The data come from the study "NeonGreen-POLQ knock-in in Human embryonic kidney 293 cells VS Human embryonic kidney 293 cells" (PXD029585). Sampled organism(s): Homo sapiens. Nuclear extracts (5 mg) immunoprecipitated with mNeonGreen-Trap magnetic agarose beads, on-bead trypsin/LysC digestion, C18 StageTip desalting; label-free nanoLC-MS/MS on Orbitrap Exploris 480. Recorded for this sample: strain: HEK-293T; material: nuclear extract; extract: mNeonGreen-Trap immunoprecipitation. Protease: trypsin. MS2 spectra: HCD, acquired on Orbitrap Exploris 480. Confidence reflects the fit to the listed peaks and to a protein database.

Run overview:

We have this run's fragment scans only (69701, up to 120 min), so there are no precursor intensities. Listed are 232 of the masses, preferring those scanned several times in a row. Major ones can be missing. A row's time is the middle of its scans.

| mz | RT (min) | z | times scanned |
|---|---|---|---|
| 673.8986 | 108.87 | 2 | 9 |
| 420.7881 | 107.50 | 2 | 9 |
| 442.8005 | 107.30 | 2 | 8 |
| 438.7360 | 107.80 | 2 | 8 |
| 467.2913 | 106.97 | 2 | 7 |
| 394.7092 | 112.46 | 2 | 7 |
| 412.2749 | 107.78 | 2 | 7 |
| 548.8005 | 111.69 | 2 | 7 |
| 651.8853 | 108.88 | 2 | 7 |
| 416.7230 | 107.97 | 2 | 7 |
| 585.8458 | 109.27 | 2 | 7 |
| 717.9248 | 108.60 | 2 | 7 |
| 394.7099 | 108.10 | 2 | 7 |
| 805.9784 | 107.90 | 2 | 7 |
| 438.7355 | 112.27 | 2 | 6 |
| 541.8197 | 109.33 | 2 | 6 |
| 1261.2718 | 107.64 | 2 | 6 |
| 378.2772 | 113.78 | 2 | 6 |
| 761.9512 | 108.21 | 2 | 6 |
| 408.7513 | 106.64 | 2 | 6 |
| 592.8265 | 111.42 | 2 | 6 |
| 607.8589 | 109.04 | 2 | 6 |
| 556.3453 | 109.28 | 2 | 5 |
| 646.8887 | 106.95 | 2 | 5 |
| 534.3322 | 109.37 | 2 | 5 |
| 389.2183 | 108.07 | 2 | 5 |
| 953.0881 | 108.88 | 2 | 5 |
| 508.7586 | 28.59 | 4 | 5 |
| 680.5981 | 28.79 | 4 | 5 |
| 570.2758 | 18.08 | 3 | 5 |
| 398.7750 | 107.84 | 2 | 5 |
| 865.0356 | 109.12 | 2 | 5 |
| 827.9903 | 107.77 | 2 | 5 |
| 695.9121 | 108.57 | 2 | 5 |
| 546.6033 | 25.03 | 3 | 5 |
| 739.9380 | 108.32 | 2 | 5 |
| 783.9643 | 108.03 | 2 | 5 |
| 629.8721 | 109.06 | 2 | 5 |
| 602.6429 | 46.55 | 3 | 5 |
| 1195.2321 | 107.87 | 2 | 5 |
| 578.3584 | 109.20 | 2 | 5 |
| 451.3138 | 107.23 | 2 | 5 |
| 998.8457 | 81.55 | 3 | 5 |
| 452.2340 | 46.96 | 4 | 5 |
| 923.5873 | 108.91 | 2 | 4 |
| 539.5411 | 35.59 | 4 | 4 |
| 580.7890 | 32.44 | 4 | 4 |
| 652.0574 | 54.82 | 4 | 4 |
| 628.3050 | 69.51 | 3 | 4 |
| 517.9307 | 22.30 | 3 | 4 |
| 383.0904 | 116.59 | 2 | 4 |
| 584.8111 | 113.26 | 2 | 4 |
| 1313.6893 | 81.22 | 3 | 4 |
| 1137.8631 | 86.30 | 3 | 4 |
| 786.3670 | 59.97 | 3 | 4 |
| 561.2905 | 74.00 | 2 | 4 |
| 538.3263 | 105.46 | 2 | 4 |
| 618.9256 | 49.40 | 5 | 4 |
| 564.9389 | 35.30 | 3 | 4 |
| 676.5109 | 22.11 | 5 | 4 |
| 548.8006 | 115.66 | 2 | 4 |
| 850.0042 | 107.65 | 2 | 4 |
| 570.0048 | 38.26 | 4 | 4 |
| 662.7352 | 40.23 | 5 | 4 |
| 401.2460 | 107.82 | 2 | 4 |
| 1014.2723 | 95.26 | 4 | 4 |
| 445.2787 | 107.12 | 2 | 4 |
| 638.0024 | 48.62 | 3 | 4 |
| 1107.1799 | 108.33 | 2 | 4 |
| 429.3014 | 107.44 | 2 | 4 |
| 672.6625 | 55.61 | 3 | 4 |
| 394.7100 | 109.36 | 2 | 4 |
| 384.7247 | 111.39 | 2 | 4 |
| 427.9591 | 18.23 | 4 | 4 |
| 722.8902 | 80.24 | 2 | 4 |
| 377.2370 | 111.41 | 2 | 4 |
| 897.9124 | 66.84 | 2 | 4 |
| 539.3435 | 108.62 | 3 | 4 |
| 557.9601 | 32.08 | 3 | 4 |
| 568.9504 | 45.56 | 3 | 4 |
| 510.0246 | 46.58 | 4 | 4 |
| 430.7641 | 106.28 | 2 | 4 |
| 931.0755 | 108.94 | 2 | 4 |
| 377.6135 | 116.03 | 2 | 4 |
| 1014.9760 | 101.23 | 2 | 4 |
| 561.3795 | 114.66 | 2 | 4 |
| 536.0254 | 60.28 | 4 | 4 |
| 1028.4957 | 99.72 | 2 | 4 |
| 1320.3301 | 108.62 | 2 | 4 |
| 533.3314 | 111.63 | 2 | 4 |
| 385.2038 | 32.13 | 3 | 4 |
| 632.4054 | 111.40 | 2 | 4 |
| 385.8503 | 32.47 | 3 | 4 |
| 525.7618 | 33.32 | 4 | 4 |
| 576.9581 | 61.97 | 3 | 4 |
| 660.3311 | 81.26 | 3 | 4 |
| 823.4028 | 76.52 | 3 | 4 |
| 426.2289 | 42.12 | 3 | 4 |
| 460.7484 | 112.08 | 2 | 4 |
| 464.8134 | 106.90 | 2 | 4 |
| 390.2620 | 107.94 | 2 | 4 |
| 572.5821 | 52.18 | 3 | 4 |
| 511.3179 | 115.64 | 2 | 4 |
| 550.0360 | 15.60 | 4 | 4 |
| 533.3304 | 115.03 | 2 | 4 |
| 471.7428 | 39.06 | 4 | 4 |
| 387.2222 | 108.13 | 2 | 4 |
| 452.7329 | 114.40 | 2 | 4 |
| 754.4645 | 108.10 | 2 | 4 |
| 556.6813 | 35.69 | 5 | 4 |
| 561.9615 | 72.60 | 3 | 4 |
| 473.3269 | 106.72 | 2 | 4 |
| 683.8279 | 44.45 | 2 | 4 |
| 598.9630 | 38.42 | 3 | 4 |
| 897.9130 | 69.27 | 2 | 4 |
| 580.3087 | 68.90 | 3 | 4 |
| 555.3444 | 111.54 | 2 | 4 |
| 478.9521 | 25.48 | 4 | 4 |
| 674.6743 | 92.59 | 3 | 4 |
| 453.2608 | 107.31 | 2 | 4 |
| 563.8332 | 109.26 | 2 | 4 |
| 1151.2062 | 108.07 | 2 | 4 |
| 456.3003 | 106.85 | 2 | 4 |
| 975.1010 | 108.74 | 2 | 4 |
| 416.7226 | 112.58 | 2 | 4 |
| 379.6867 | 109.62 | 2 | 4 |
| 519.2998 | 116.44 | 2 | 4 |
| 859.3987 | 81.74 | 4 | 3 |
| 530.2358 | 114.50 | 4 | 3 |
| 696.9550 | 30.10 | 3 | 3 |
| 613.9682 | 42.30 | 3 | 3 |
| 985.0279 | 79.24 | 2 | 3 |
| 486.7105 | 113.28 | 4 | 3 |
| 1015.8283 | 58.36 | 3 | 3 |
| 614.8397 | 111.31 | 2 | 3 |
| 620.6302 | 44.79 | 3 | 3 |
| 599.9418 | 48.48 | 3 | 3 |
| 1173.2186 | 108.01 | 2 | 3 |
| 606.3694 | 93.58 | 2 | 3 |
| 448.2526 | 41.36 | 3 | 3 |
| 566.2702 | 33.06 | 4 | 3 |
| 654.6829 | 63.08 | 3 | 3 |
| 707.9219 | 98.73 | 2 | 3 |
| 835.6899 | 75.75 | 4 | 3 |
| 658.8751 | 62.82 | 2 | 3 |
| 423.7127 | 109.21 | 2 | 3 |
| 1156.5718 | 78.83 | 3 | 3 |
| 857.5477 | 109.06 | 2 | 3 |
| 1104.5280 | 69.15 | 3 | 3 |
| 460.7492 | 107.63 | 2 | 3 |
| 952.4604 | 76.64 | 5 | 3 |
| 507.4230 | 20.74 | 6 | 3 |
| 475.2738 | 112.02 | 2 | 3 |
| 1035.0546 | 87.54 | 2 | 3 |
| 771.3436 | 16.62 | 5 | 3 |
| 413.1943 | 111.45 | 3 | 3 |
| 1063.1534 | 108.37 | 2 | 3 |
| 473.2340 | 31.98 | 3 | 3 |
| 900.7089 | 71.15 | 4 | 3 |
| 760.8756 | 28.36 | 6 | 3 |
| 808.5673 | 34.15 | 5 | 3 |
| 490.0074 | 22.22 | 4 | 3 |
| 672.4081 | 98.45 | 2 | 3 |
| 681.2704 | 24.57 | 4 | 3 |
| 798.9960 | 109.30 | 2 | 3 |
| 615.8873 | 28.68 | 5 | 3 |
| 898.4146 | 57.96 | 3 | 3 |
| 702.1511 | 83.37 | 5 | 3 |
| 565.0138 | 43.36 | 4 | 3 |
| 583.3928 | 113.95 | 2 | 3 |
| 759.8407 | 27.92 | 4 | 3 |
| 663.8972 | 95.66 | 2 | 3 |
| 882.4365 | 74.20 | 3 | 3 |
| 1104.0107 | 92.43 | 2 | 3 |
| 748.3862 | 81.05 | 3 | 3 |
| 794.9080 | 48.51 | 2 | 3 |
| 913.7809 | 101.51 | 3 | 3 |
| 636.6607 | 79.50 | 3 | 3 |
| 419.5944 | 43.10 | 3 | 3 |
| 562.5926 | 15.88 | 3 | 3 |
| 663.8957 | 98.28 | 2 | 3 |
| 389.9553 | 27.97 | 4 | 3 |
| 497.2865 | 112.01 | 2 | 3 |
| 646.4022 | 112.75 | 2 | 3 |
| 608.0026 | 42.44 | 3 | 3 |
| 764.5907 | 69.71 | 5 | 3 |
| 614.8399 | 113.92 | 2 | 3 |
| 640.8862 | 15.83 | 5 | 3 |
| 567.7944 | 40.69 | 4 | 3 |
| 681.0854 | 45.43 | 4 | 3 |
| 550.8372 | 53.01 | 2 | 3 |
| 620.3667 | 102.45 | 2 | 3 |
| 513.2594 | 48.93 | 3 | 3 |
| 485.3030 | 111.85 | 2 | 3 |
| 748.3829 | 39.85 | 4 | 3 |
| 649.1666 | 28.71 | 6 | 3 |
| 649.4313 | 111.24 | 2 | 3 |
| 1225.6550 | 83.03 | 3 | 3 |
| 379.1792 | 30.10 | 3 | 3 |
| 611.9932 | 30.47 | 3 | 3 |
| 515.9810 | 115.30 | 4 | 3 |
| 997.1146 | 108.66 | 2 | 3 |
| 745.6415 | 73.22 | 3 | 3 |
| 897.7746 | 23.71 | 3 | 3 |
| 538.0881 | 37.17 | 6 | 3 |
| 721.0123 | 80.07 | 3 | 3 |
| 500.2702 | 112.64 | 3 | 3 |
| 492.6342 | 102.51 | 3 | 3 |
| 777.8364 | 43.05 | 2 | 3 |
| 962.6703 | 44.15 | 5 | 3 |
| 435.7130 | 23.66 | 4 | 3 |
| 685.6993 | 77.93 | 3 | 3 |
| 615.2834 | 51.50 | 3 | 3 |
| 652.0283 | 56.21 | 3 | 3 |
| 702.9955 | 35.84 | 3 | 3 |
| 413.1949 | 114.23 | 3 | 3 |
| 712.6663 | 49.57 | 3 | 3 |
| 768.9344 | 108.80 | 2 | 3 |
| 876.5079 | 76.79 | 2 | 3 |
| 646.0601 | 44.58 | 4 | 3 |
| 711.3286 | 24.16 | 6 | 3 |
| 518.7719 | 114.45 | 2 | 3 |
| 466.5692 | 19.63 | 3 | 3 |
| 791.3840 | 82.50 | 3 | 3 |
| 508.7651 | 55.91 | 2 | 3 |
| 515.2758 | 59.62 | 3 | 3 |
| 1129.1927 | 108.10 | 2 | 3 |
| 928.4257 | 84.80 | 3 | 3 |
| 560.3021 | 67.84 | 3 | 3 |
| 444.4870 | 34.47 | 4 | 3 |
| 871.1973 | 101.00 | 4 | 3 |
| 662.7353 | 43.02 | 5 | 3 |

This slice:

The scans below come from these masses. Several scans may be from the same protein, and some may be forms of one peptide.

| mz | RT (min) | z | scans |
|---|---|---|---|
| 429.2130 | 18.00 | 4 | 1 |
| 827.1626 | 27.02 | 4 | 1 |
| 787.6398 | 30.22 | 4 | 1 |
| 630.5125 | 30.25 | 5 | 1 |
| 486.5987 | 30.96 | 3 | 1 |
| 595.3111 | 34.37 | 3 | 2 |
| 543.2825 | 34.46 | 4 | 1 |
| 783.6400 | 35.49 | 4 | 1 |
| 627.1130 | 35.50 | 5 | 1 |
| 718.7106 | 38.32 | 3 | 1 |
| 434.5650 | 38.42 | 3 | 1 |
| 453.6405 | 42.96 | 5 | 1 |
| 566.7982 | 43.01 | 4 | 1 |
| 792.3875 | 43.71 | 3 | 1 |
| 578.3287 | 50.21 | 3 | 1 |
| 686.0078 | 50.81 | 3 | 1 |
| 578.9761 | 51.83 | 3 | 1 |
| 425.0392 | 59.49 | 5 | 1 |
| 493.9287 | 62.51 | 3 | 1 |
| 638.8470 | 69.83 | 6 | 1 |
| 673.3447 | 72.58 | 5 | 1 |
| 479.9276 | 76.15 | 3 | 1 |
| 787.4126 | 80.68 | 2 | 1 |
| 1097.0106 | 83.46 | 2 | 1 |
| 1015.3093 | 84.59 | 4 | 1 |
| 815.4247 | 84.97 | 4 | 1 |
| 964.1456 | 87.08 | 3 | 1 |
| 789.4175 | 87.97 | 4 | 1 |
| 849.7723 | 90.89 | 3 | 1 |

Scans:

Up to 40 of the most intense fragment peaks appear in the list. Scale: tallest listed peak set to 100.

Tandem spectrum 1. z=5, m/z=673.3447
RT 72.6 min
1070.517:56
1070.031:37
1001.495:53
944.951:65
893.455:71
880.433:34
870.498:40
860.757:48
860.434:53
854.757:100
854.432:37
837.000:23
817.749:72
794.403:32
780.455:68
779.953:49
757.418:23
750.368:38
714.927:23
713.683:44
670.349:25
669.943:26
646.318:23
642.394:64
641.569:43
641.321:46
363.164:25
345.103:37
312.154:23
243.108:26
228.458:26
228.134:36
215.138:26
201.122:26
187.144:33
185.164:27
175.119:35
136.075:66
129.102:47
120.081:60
Possible peptides:
- QNLDTIVQAIQHIEGTQEKQELEEEQRR [good, 90%]
From: Transcription factor AP-4 (TFAP4, Q01664)
Identified fragments:
y1 175.119
b2 243.108
precursor-17^5+ 669.943
y17^3+ 713.683
y20^3+ 817.749
y21^3+ 860.434
y14^2+ 880.433
y22^3+ 893.455
y15^2+ 944.951
y16^2+ 1001.495
y17^2+ 1070.031
y8-18 1070.517

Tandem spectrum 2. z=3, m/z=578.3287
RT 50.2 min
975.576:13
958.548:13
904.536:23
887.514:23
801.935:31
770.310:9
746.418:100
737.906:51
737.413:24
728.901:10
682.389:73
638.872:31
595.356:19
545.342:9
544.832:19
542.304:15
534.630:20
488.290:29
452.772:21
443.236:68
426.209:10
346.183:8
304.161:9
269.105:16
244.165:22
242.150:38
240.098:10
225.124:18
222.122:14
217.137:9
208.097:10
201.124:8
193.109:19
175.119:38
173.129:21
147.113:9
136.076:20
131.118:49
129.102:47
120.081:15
Possible peptides:
- LQQSSTIAPYVTLRR [firm, 99%]
From: Pleckstrin homology domain-containing family A member 7 (PLEKHA7, Q6IQ23)
Identified fragments:
Imm-Y 136.076
internal VT-28 173.129
y1 175.119
internal VT 201.124
b2-17 225.124
b2 242.150
y7^2+ 452.772
y8^2+ 488.290
y9^2+ 544.832
y10^2+ 595.356
y11^2+ 638.872
y12^2+ 682.389
y13-18^2+ 737.413
y13-17^2+ 737.906
y13^2+ 746.418
y14-17^2+ 801.935
y7-17 887.514
y7 904.536
y8-17 958.548
y8 975.576

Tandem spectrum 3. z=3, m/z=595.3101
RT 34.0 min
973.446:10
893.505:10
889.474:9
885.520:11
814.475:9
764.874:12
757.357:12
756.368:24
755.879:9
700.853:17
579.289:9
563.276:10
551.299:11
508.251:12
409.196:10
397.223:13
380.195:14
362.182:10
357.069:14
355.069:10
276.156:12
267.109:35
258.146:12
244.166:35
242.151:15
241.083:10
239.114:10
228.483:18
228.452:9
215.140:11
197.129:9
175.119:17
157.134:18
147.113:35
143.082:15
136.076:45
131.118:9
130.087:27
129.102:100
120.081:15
Possible peptides:
- AALQEEEQASKQINPK [good, 90%]
From: Kinesin-like protein KIF2A (KIF2A, O00139)
Identified fragments:
y1-18 129.102
y1-17 130.087
b2 143.082
y1 147.113
y2 244.166
y12^2+ 700.853
y13-18^2+ 755.879
y13-17^2+ 756.368
y13^2+ 764.874
y7 814.475
y8 885.520

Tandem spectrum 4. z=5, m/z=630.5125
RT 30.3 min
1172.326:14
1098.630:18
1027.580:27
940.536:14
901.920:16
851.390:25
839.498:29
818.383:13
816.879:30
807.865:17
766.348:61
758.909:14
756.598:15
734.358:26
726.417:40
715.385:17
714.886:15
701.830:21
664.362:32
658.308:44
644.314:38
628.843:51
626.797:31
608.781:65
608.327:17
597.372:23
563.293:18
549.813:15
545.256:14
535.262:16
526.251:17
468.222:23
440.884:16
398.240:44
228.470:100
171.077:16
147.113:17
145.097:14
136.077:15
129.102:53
Possible peptides:
- QDRNQRPSSM(+15.99)VSETSTAGTASTLEAKPGPK as its M+1 isotope [firm, 98%]
From: Pleckstrin homology domain-containing family A member 7 (PLEKHA7, Q6IQ23)
Identified fragments:
y1-18 129.102
y1 147.113
y4 398.240
b12^3+ 468.222
b9-18^2+ 526.251
b9^2+ 535.262
y11^2+ 549.813
y6 597.372
b10^2+ 608.781
y13^2+ 628.843
b11^2+ 658.308
y14^2+ 664.362
b12^2+ 701.830
y15^2+ 714.886
y15^2+ 13C 715.385
y7 726.417
b13^2+ 766.348
b14-18^2+ 807.865
b14^2+ 816.879
y8 839.498
b15-18^2+ 851.390
b16-18^2+ 901.920
y9 940.536
y10 1027.580
y11 1098.630

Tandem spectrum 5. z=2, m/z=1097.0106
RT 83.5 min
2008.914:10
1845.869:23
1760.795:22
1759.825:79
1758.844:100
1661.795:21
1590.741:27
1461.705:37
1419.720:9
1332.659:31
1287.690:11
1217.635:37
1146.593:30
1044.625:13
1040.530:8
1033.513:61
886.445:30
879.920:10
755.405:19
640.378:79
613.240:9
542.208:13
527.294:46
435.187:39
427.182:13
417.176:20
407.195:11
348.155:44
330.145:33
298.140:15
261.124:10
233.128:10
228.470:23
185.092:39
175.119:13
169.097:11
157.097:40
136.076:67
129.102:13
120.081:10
Possible peptides:
- SPYSPAEEDALFMDLPTGPR [firm, 99%]
From: Pleckstrin homology domain-containing family A member 7 (PLEKHA7, Q6IQ23)
Identified fragments:
Imm-F 120.081
Imm-Y 136.076
a2 157.097
internal PA 169.097
y1 175.119
b2 185.092
internal PY-28 233.128
internal PY 261.124
internal PAE 298.140
b3-18 330.145
b3 348.155
a4 407.195
b4-18 417.176
internal PAEE 427.182
b4 435.187
y5 527.294
internal PAEED 542.208
y6 640.378
y7 755.405
y16^2+ 879.920
y8 886.445
y9 1033.513
y10 1146.593
y11 1217.635
y12 1332.659
y13 1461.705
y14 1590.741
y15 1661.795
y16 1758.844
y17 1845.869

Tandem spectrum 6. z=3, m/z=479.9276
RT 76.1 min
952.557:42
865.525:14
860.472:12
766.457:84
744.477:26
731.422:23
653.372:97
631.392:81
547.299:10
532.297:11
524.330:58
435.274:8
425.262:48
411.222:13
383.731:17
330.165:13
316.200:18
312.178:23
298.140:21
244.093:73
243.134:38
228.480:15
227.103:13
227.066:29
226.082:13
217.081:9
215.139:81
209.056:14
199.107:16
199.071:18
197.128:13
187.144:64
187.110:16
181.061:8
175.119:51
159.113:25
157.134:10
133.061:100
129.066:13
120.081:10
Possible peptides:
- DQLESVLEVLHR [firm, 99%]
From: Pleckstrin homology domain-containing family A member 7 (PLEKHA7, Q6IQ23)
Identified fragments:
y1 175.119
internal ES-18 199.071
internal LE-28 215.139
internal ES 217.081
b2-18 226.082
b2-17 227.066
internal LE 243.134
b2 244.093
y2 312.178
internal LES 330.165
y6^2+ 383.731
y3 425.262
y4 524.330
y9-18^2+ 532.297
y5 653.372
y6 766.457
y7 865.525
y8 952.557

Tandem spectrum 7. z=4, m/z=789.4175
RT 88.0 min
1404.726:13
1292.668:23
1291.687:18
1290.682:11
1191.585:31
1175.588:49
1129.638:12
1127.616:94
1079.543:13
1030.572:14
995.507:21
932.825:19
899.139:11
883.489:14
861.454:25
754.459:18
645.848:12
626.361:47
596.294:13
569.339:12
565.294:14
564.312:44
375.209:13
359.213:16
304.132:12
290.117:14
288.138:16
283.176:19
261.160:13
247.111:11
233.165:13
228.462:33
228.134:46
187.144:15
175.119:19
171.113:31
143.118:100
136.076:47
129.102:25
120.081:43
Possible peptides:
- GLGMTLSYLFREPATINYPFEKGPLSPR [firm, 99%]
From: NADH dehydrogenase [ubiquinone] iron-sulfur protein 8, mitochondrial (NDUFS8, O00217)
Identified fragments:
Imm-F 120.081
Imm-Y 136.076
a2 143.118
b2 171.113
y1 175.119
b3 228.134
internal LF-28 233.165
internal LF 261.160
internal KGP 283.176
internal GMT 290.117
y10^2+ 564.312
y5 569.339
y6 626.361
y11^2+ 645.848
y7 754.459
y22^3+ 861.454
y8 883.489
y23^3+ 899.139
b25^3+ 932.825
y26^3+ 995.507
y9 1030.572
y10 1127.616
y11 1290.682
y22^2+ 1291.687
y12 1404.726

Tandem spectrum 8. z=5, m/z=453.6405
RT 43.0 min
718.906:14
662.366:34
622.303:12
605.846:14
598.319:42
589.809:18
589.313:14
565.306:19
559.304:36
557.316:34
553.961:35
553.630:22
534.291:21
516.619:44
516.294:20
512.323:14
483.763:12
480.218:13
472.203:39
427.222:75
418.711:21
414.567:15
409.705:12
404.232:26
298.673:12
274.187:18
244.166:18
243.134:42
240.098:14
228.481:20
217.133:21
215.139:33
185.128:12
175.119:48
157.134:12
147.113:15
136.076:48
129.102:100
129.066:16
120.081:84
Possible peptides:
- LENDVEQLKQTLQEQHRR [firm, 99%]
From: Pleckstrin homology domain-containing family A member 7 (PLEKHA7, Q6IQ23)
Identified fragments:
y1 175.119
a2 215.139
b2 243.134
y4^2+ 298.673
y6-17^2+ 418.711
y6^2+ 427.222
b4 472.203
y7^2+ 483.763
y8^2+ 534.291
y13^3+ 565.306
y9-18^2+ 589.313
y9-17^2+ 589.809
y9^2+ 598.319
y10^2+ 662.366
y11^2+ 718.906

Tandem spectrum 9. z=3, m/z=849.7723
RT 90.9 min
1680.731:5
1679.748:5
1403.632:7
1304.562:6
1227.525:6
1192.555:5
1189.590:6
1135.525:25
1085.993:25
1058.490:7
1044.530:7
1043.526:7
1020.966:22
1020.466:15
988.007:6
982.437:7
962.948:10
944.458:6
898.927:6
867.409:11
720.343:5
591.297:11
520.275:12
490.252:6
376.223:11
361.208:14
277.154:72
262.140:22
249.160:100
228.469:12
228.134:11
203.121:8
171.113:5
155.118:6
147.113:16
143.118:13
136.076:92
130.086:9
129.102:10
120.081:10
Against scan 7, this peptide measures about 607.35 Da lighter. Recurring here: scan 7's b2 and b3. Moved by the same mass, divided by the ion's charge: scan 7's y7 to 147.113 (y1 here), y10 to 520.275 (y4 here), y22^2+ to 988.007 (y16^2+ here).
Possible peptides:
- GLGMTLSYLFREPATINYPFEK [good, 90%]
From: NADH dehydrogenase [ubiquinone] iron-sulfur protein 8, mitochondrial (NDUFS8, O00217)
Identified fragments:
Imm-F 120.081
y1-18 129.102
y1-17 130.086
Imm-Y 136.076
a2 143.118
y1 147.113
b2 171.113
b3 228.134
y4 520.275
y16^2+ 988.007
y17^2+ 1044.530
Apparently also in the isolation window: YLVMDEADRILNMDFETEVDK/3 at m/z 849.40, with y2 262.140, b2 277.154, y3 361.208, b3 376.223, y4 490.252, y5 591.297, y6 720.343, y7 867.409, y8 982.437, y10 1227.525

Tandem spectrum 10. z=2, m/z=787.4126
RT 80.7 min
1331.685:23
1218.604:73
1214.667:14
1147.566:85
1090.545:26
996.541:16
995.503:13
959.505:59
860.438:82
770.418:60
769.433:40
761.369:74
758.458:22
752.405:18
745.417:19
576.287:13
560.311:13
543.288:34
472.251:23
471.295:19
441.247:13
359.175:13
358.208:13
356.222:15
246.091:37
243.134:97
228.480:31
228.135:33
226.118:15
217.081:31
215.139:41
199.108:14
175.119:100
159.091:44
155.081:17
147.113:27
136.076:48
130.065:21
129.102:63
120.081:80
Possible peptides:
- LEIAGMVVGQWAGSR [firm, 99%]
From: Constitutive coactivator of PPAR-gamma-like protein 2 (FAM120C, Q9NX05)
Identified fragments:
Imm-W 159.091
y1 175.119
a2 215.139
b2 243.134
internal AGMV 359.175
y5 576.287
y7 761.369
y8 860.438
y9 959.505
y10 1090.545
y11 1147.566
y12 1218.604
y13 1331.685

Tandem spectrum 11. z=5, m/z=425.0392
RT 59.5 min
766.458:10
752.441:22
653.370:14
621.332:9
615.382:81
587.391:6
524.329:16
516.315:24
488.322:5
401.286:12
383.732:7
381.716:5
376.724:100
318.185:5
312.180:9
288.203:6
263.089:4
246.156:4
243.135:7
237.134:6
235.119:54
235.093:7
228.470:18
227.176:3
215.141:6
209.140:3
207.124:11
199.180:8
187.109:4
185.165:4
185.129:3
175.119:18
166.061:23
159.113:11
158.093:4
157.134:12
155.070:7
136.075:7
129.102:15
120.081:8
Against scan 6, this peptide measures about 683.40 Da heavier. Recurring here: scan 6's y1, y2, y4, y5, y6 and y6^2+.
Possible peptides:
- ALKENKDQLESVLEVLHR [good, 90%]
From: Pleckstrin homology domain-containing family A member 7 (PLEKHA7, Q6IQ23)
Identified fragments:
a2 157.134
y1-17 158.093
y1 175.119
b2 185.129
y2 312.180
y8^3+ 318.185
y6^2+ 383.732
y4 524.329
y5 653.370
y6 766.458

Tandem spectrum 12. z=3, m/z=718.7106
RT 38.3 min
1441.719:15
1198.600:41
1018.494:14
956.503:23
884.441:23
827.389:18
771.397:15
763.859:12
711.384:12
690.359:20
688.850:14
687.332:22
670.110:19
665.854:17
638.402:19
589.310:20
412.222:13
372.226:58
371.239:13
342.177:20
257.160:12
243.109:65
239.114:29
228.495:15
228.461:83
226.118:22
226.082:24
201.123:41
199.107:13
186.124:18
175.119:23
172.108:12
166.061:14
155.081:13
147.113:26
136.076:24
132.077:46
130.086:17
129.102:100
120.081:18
Possible peptides:
- NQVGTISAGKPMFSHQVPQK [good, 90%]
From: Constitutive coactivator of PPAR-gamma-like protein 2 (FAM120C, Q9NX05)
Identified fragments:
Imm-F 120.081
y1-18 129.102
y1-17 130.086
y1 147.113
b2-17 226.082
b2 243.109
y2-18 257.160
b3 342.177
y3 372.226
y7^2+ 412.222
b8 771.397
b10 956.503
y10 1198.600

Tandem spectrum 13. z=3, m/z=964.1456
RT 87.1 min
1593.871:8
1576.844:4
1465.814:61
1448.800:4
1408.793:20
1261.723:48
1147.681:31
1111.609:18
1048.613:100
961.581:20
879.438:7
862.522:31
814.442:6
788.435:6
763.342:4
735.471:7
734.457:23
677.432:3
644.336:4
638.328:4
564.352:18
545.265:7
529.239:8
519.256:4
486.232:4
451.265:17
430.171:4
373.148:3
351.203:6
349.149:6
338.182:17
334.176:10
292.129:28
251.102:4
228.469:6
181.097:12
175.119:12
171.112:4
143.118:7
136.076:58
Possible peptides:
- SYVSEPELATLSGDMAQPSLGLVGPESR [tentative, 60%]
From: Pleckstrin homology domain-containing family A member 7 (PLEKHA7, Q6IQ23), if the peptide is right
Identified fragments:
Imm-Y 136.076
y1 175.119
b2 251.102
y5 545.265
y6 644.336
y8 814.442
y11 1111.609
Apparently also in the isolation window: GLYQGFNVSVQGIIIYR/2 at m/z 964.03, with b2 171.112, b3 334.176, y2 338.182, y3 451.265, b5 519.256, y4 564.352, y5 677.432, y6 734.457, b8 879.438, y8 961.581, y9 1048.613, y10 1147.681, y11 1261.723, y12 1408.793, y13 1465.814, y14 1593.871

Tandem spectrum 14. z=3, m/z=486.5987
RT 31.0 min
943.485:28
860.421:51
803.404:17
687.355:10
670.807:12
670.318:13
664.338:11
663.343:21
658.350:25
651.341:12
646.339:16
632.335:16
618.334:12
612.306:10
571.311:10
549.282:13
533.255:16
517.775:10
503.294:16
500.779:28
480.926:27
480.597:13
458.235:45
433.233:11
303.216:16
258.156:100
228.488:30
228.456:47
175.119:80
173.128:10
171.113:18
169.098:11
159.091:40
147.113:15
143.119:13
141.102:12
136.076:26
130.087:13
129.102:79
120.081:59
Possible peptides:
- RSVDISLGDSPRR [firm, 99%]
From: Pleckstrin homology domain-containing family A member 7 (PLEKHA7, Q6IQ23)
Identified fragments:
y1 175.119
y4^2+ 258.156
b4 458.235
precursor-18^3+ 480.597
precursor-17^3+ 480.926
y9^2+ 500.779
y10-18^2+ 549.282
b5 571.311
y12^2+ 651.341
b6 658.350
y6-17 670.318
y6 687.355
b9 943.485

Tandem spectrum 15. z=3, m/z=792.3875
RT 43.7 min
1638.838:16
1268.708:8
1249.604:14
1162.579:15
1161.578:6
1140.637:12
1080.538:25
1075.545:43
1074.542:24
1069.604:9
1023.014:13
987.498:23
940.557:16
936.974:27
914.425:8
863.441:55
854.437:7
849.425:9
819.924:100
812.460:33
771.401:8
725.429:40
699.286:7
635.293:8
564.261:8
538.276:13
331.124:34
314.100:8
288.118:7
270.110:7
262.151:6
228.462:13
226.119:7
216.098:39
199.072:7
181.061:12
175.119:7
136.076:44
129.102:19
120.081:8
Possible peptides:
- SQDATFSPGSEQAEKSPGPIVSR [firm, 99%]
From: Zinc finger C3HC-type protein 1 (ZC3HC1, Q86WB0)
Identified fragments:
Imm-F 120.081
y1 175.119
b2-17 199.072
b2 216.098
y2 262.151
internal DAT-18 270.110
internal DAT 288.118
b3-17 314.100
b3 331.124
y7 725.429
y15^2+ 771.401
y8 812.460
y16^2+ 819.924
y17-18^2+ 854.437
y17^2+ 863.441
y18^2+ 936.974
y9 940.557
y19^2+ 987.498
y20^2+ 1023.014
y10 1069.604
y21^2+ 1080.538
y11 1140.637
y12 1268.708
y16 1638.838
Apparently also in the isolation window: IGYSSPQTLADQSSK/2 at m/z 791.39, with y5 564.261, y8 849.425, y10 1074.542, y11 1161.578

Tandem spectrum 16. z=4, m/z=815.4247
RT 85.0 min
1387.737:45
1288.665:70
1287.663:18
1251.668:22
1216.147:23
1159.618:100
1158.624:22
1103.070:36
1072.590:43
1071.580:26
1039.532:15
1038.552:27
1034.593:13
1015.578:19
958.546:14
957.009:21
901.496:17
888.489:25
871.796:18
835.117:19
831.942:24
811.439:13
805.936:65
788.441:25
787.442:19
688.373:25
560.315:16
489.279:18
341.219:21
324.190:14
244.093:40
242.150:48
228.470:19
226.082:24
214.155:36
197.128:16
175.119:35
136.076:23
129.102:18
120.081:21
Possible peptides:
- ENISNAQALLEYHLSYLQEVEQLRLER [good, 90%]
From: RNA-binding protein FXR2 (FXR2, P51116)
Identified fragments:
Imm-Y 136.076
y1 175.119
b2-18 226.082
b2 244.093
y12^2+ 788.441
y13^2+ 831.942
y14^2+ 888.489
y15^2+ 957.009
y16^2+ 1038.552
y17^2+ 1103.070
y18^2+ 1159.618
y19^2+ 1216.147
y20^2+ 1251.668

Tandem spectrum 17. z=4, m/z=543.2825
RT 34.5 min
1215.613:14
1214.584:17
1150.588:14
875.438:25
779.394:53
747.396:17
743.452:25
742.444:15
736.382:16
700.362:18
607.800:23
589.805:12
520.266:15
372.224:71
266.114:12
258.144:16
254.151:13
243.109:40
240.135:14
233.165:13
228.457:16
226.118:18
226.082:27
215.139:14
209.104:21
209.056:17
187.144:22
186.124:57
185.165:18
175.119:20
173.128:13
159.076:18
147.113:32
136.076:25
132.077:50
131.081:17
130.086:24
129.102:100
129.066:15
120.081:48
Relative to scan 12, the neutral mass is about 15.99 Da heavier. The peaks in common include scan 12's b2, y1 and y3.
Possible peptides:
- NQVGTISAGKPM(+15.99)FSHQVPQK [good, 90%]
From: Constitutive coactivator of PPAR-gamma-like protein 2 (FAM120C, Q9NX05)
Identified fragments:
Imm-F 120.081
y1-18 129.102
y1-17 130.086
y1 147.113
b2-17 226.082
b2 243.109
y2-17 258.144
y3 372.224
y10^2+ 607.800
b7 700.362
y14-64^2+ 747.396
y14^2+ 779.394

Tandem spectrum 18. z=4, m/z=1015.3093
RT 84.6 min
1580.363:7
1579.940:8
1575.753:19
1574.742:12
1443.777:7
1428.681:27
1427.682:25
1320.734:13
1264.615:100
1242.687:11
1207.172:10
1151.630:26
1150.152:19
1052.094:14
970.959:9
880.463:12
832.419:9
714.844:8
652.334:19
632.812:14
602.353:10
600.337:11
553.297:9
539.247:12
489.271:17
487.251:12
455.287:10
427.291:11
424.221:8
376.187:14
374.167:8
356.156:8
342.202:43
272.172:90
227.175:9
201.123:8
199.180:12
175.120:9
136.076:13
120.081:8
Possible peptides:
- NSTALISTIPGTYVGVANPVPASLLLNKDPNLGLNRDPR [good, 90%]
From: BCL-6 corepressor-like protein 1 (BCORL1, Q5H9F3)
Identified fragments:
Imm-Y 136.076
y1 175.120
y2 272.172
b4-18 356.156
b4 374.167
internal SLLL 427.291
b5 487.251
b6 600.337
y19^2+ 1052.094
y21^2+ 1150.152
y10 1151.630
y22^2+ 1207.172
y23^2+ 1242.687
y25^2+ 1320.734

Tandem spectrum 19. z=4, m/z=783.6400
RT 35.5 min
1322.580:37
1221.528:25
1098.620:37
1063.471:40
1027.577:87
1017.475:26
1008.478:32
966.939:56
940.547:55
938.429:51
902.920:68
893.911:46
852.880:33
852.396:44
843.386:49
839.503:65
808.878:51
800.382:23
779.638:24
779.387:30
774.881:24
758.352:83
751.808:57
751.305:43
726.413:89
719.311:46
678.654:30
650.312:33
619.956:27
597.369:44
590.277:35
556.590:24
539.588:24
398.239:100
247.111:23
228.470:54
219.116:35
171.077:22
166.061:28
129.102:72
Possible peptides:
- QDRNQRPSSMVSETSTAGTASTLEAKPGPK [good, 90%]
From: Pleckstrin homology domain-containing family A member 7 (PLEKHA7, Q6IQ23)
Identified fragments:
y1-18 129.102
y4 398.239
b14^3+ 539.588
y6 597.369
b11^2+ 650.312
b19^3+ 678.654
y7 726.413
b13^2+ 758.352
precursor-17^4+ 779.387
precursor-17^4+ 13C 779.638
b14^2+ 808.878
y8 839.503
b15-18^2+ 843.386
b15^2+ 852.396
b16-18^2+ 893.911
b16^2+ 902.920
b17^2+ 938.429
y9 940.547
b18^2+ 966.939
b19-18^2+ 1008.478
b19^2+ 1017.475
y10 1027.577
y11 1098.620

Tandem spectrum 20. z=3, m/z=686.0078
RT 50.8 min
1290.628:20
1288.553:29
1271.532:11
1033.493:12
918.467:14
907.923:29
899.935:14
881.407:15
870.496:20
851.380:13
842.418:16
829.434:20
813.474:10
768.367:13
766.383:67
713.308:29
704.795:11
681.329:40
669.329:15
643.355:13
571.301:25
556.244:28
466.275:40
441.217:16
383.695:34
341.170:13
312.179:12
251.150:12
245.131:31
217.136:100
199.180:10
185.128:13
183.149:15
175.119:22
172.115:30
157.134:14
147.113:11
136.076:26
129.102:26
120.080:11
Possible peptides:
- GSLDYRPLTTADPIDEHR [firm, 99%]
From: Kinesin-like protein KIF2A (KIF2A, O00139)
Identified fragments:
Imm-Y 136.076
y1 175.119
y2 312.179
y6^2+ 383.695
y3 441.217
y4 556.244
y5 669.329
y6 766.383
y14^2+ 842.418
y7 881.407
y15^2+ 899.935
b12 1290.628

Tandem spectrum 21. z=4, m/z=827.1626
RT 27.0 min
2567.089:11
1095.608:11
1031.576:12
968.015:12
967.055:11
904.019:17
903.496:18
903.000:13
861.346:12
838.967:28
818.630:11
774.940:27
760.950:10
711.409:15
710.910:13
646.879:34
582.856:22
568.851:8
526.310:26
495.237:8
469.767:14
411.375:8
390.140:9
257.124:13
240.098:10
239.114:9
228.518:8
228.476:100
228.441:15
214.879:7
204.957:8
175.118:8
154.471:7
Possible peptides:
- RRQQQQLLIQQQQQQQQQQTQQNHM(+15.99)S [good, 90%]
From: Protein lin-7 homolog A (LIN7A, O14910)
Identified fragments:
y3 390.140
b7^2+ 469.767
b8^2+ 526.310
b9^2+ 582.856
b10^2+ 646.879
b11^2+ 710.910
b11^2+ 13C 711.409
b12^2+ 774.940
b13^2+ 838.967
y7 861.346
b14^2+ 903.000
b14^2+ 13C 903.496

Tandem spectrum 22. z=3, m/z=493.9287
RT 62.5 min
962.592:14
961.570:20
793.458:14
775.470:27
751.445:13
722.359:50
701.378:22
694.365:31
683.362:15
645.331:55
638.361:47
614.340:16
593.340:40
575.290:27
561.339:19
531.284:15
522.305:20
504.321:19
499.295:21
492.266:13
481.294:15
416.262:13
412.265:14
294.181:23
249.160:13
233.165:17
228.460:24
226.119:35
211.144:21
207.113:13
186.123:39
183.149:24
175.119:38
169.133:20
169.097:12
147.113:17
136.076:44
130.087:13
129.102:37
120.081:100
Possible peptides:
- DGRVFFINDQLR [firm, 99%]
From: Pleckstrin homology domain-containing family A member 7 (PLEKHA7, Q6IQ23)
Identified fragments:
Imm-F 120.081
y1 175.119
y3 416.262
y4 531.284
b5 575.290
y5 645.331
a6 694.365
b6 722.359

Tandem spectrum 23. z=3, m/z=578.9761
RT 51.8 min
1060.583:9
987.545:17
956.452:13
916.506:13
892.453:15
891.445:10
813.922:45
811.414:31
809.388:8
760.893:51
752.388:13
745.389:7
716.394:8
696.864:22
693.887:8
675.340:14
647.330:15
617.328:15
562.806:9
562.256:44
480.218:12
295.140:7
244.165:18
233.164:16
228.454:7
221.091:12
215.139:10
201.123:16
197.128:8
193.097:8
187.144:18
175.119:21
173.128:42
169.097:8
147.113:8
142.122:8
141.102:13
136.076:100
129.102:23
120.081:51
Possible peptides:
- LTQVLRDSFIGENSR [firm, 99%]
From: Kinesin-like protein KIF2A (KIF2A, O00139) (or a close relative)
Identified fragments:
Imm-F 120.081
y1 175.119
a2 187.144
b2-18 197.128
b2 215.139
y5 562.256
y11^2+ 647.330
y6 675.340
y12^2+ 696.864
y13^2+ 760.893
y14^2+ 811.414
b9 1060.583
Apparently also in the isolation window: YGLIYHASLVGQTSPK/3 at m/z 578.65, with y1 147.113, b2 221.091, y2 244.165, y6 617.328, y7 716.394, y9 916.506, y10 987.545

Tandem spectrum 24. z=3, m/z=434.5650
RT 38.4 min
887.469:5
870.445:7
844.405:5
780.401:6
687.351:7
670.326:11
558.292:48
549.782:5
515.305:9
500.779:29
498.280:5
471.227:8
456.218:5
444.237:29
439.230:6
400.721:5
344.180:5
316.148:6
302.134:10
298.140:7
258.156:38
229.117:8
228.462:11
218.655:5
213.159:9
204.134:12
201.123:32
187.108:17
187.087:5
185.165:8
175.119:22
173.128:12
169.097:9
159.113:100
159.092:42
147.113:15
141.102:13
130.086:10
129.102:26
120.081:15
Compared with scan 14, this peptide measures about 156.10 Da lighter. Shared peaks include that scan's y1, y4^2+, y6 and y9^2+. Moved by the same mass: scan 14's b4 to 302.134 (b3 here).
Possible peptides:
- SVDISLGDSPRR [firm, 99%]
From: Pleckstrin homology domain-containing family A member 7 (PLEKHA7, Q6IQ23)
Identified fragments:
a2 159.113
b2-18 169.097
internal IS-28 173.128
y1 175.119
b2 187.108
internal IS 201.123
internal DI 229.117
y4^2+ 258.156
internal DIS-18 298.140
b3 302.134
internal DIS 316.148
y6^2+ 344.180
y7^2+ 400.721
y8^2+ 444.237
internal DSPR 456.218
y4-17 498.280
y9^2+ 500.779
y4 515.305
y10-17^2+ 549.782
y10^2+ 558.292
y6-17 670.326
y6 687.351
y8-17 870.445
y8 887.469

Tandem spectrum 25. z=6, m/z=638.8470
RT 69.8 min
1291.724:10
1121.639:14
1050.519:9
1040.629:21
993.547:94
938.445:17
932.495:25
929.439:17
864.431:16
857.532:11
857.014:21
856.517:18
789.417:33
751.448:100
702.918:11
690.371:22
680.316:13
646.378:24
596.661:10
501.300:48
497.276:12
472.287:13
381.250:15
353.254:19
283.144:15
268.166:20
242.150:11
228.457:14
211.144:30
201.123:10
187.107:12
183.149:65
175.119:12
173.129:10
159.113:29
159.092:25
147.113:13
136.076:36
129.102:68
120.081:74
Possible peptides:
- WSHSVTQAGVQWHNLGSLQPLPLGLKPSSHLSLPR [good, 90%]
From: Isoform 2 of Ribonuclease P protein subunit p30 (RPP30, P78346-2)
Identified fragments:
Imm-W 159.092
internal SV-28 159.113
internal VT-28 173.129
y1 175.119
internal PL-28 183.149
internal SV 187.107
internal VT 201.123
internal PL 211.144
internal LQ 242.150
internal PLG 268.166
internal LPLG 381.250
y4 472.287
y9^2+ 497.276
y14^3+ 501.300
y12^2+ 646.378
b6-18 680.316
y13^2+ 702.918
y14^2+ 751.448
y16^2+ 856.517
y16^2+ 13C 857.014
b17-18^2+ 929.439
b17^2+ 938.445
y9 993.547
y10 1121.639

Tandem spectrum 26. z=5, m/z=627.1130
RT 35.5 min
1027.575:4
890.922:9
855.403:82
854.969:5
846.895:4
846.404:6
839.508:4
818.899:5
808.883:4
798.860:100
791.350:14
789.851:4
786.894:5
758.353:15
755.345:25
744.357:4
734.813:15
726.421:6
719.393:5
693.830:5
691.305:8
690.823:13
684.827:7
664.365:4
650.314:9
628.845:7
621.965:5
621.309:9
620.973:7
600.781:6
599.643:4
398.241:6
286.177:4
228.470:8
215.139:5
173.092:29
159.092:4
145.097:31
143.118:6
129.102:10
The same neutral mass as scan 19, in a different charge state and at about the same time. The peaks in common include scan 19's b11^2+, b13^2+, b14^2+, y4, y7, y8 and y10.
Possible peptides:
- QDRNQRPSSMVSETSTAGTASTLEAKPGPK [good, 90%]
From: Pleckstrin homology domain-containing family A member 7 (PLEKHA7, Q6IQ23)
Identified fragments:
y1-18 129.102
y4 398.241
b10^2+ 600.781
y13^2+ 628.845
b11^2+ 650.314
y14^2+ 664.365
b12-18^2+ 684.827
b12^2+ 693.830
y7 726.421
b13^2+ 758.353
b14^2+ 808.883
y8 839.508
y10 1027.575

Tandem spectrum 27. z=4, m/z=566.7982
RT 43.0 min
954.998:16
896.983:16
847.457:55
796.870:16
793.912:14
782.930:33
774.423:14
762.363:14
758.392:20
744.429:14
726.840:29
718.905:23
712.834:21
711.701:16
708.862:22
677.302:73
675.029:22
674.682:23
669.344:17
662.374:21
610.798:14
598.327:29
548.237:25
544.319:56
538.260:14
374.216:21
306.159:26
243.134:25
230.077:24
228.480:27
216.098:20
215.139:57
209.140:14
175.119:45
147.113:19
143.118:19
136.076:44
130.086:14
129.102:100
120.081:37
The same neutral mass as scan 8, in a different charge state and at about the same time. Shared peaks include scan 8's b2, y1, y9^2+, y10^2+ and y11^2+.
Possible peptides:
- LENDVEQLKQTLQEQHRR [good, 90%]
From: Pleckstrin homology domain-containing family A member 7 (PLEKHA7, Q6IQ23)
Identified fragments:
y1 175.119
a2 215.139
b2 243.134
y9^2+ 598.327
y10^2+ 662.374
y16^3+ 674.682
y11^2+ 718.905
y12-17^2+ 774.423
y12^2+ 782.930
y13^2+ 847.457
y14^2+ 896.983

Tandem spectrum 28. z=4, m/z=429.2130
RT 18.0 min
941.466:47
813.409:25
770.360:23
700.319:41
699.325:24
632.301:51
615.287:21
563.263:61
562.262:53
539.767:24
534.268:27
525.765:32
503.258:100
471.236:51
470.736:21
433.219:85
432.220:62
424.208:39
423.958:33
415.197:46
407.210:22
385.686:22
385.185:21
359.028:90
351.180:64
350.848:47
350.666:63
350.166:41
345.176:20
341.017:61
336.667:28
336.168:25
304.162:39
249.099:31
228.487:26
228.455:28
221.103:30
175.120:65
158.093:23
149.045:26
Possible peptides:
- RDGGPPPPGPGPAEEGAR [tentative, 60%]
From: Transcription factor SOX-12 (SOX12, O15370), if the peptide is right
Identified fragments:
y1-17 158.093
y1 175.120
b9-18^2+ 407.210
y4-17 415.197
y4 432.220
b6-17 563.263
y6 632.301
b17^2+ 770.360
b9-18 813.409

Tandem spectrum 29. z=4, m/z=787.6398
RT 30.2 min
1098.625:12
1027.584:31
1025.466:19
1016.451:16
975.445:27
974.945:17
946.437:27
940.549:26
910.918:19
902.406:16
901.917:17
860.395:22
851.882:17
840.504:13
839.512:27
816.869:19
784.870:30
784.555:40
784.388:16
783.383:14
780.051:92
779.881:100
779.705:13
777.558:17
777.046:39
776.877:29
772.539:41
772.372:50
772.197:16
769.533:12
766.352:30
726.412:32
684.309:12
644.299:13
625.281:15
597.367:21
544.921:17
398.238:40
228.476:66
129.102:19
Against scan 19, the neutral mass is about 16.00 Da heavier. The peaks in common include scan 19's y4, y6, y7, y8, y9, y10 and y11. Moved by the same mass, divided by the ion's charge: that scan's b13^2+ to 766.352, b14^2+ to 816.869, b14^3+ to 544.921, b15^2+ to 860.395, b16^2+ to 910.918.
Possible peptides:
- QDRNQRPSSM(+15.99)VSETSTAGTASTLEAKPGPK [good, 90%]
From: Pleckstrin homology domain-containing family A member 7 (PLEKHA7, Q6IQ23)
Identified fragments:
y1-18 129.102
y4 398.238
b14^3+ 544.921
y6 597.367
y7 726.412
b13^2+ 766.352
precursor-17^4+ 783.383
b14^2+ 816.869
y8 839.512
b15-17^2+ 851.882
b15^2+ 860.395
b16-18^2+ 901.917
b16-17^2+ 902.406
b16^2+ 910.918
y9 940.549
b17^2+ 946.437
b18^2+ 974.945
b18^2+ 13C 975.445
b19-18^2+ 1016.451
b19^2+ 1025.466
y10 1027.584
y11 1098.625

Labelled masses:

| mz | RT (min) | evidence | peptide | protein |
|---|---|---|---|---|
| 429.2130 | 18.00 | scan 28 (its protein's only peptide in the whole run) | RDGGPPPPGPGPAEEGAR (uncertain) | SOX12, if the peptide is right (rests on one peptide) |
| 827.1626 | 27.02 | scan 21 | RRQQQQLLIQQQQQQQQQQTQQNHM(+15.99)S | LIN7A |
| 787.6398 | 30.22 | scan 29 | QDRNQRPSSM(+15.99)VSETSTAGTASTLEAKPGPK | PLEKHA7 |
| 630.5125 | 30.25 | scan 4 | QDRNQRPSSM(+15.99)VSETSTAGTASTLEAKPGPK as its M+1 isotope | PLEKHA7 |
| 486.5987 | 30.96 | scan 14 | RSVDISLGDSPRR | PLEKHA7 |
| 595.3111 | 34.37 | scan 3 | AALQEEEQASKQINPK | KIF2A |
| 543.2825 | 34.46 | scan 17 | NQVGTISAGKPM(+15.99)FSHQVPQK | FAM120C |
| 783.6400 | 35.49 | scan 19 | QDRNQRPSSMVSETSTAGTASTLEAKPGPK | PLEKHA7 |
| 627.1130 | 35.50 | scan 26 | QDRNQRPSSMVSETSTAGTASTLEAKPGPK | PLEKHA7 |
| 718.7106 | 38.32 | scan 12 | NQVGTISAGKPMFSHQVPQK | FAM120C |
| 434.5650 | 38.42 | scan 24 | SVDISLGDSPRR | PLEKHA7 |
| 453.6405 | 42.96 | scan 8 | LENDVEQLKQTLQEQHRR | PLEKHA7 |
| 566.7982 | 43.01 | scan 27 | LENDVEQLKQTLQEQHRR | PLEKHA7 |
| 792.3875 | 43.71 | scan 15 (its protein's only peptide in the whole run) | SQDATFSPGSEQAEKSPGPIVSR | ZC3HC1 (rests on one peptide) |
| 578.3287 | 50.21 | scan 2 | LQQSSTIAPYVTLRR | PLEKHA7 |
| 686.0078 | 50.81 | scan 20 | GSLDYRPLTTADPIDEHR | KIF2A |
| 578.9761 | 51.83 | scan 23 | LTQVLRDSFIGENSR | KIF2A (or a close relative) |
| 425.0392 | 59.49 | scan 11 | ALKENKDQLESVLEVLHR | PLEKHA7 |
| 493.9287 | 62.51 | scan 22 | DGRVFFINDQLR | PLEKHA7 |
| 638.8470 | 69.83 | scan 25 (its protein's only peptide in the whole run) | WSHSVTQAGVQWHNLGSLQPLPLGLKPSSHLSLPR | RPP30 (rests on one peptide) |
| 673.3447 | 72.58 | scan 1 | QNLDTIVQAIQHIEGTQEKQELEEEQRR | TFAP4 |
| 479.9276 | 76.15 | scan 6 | DQLESVLEVLHR | PLEKHA7 |
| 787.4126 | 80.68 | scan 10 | LEIAGMVVGQWAGSR | FAM120C |
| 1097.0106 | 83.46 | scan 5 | SPYSPAEEDALFMDLPTGPR | PLEKHA7 |
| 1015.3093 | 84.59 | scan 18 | NSTALISTIPGTYVGVANPVPASLLLNKDPNLGLNRDPR | BCORL1 |
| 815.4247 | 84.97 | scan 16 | ENISNAQALLEYHLSYLQEVEQLRLER | FXR2 |
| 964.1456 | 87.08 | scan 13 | SYVSEPELATLSGDMAQPSLGLVGPESR (uncertain) | PLEKHA7, if the peptide is right |
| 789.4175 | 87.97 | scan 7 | GLGMTLSYLFREPATINYPFEKGPLSPR | NDUFS8 |
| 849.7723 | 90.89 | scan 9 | GLGMTLSYLFREPATINYPFEK | NDUFS8 |

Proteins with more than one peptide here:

- Scans 2, 4, 5, 6, 8, 11, 14, 19, 22, 24, 26, 27 and 29: 9 peptides of Pleckstrin homology domain-containing family A member 7 (PLEKHA7, Q6IQ23). These scans cover residues 22-33, 110-139, 363-382, 603-615, 714-731, 781-798 and 1026-1040 of its 1121 residues. Scan 13 may belong here too.
- Scans 3, 20 and 23: 3 peptides of Kinesin-like protein KIF2A (KIF2A, O00139). These scans cover residues 206-223, 509-523 and 686-701 of its 706 residues. 1 of the peptides could also come from a close relative.
- Scans 7 and 9: 2 peptides of NADH dehydrogenase [ubiquinone] iron-sulfur protein 8, mitochondrial (NDUFS8, O00217). These scans cover residues 67-94 of its 210 residues.
- Scans 10, 12 and 17: 2 peptides of Constitutive coactivator of PPAR-gamma-like protein 2 (FAM120C, Q9NX05). These scans cover residues 434-453 and 958-972 of its 1096 residues.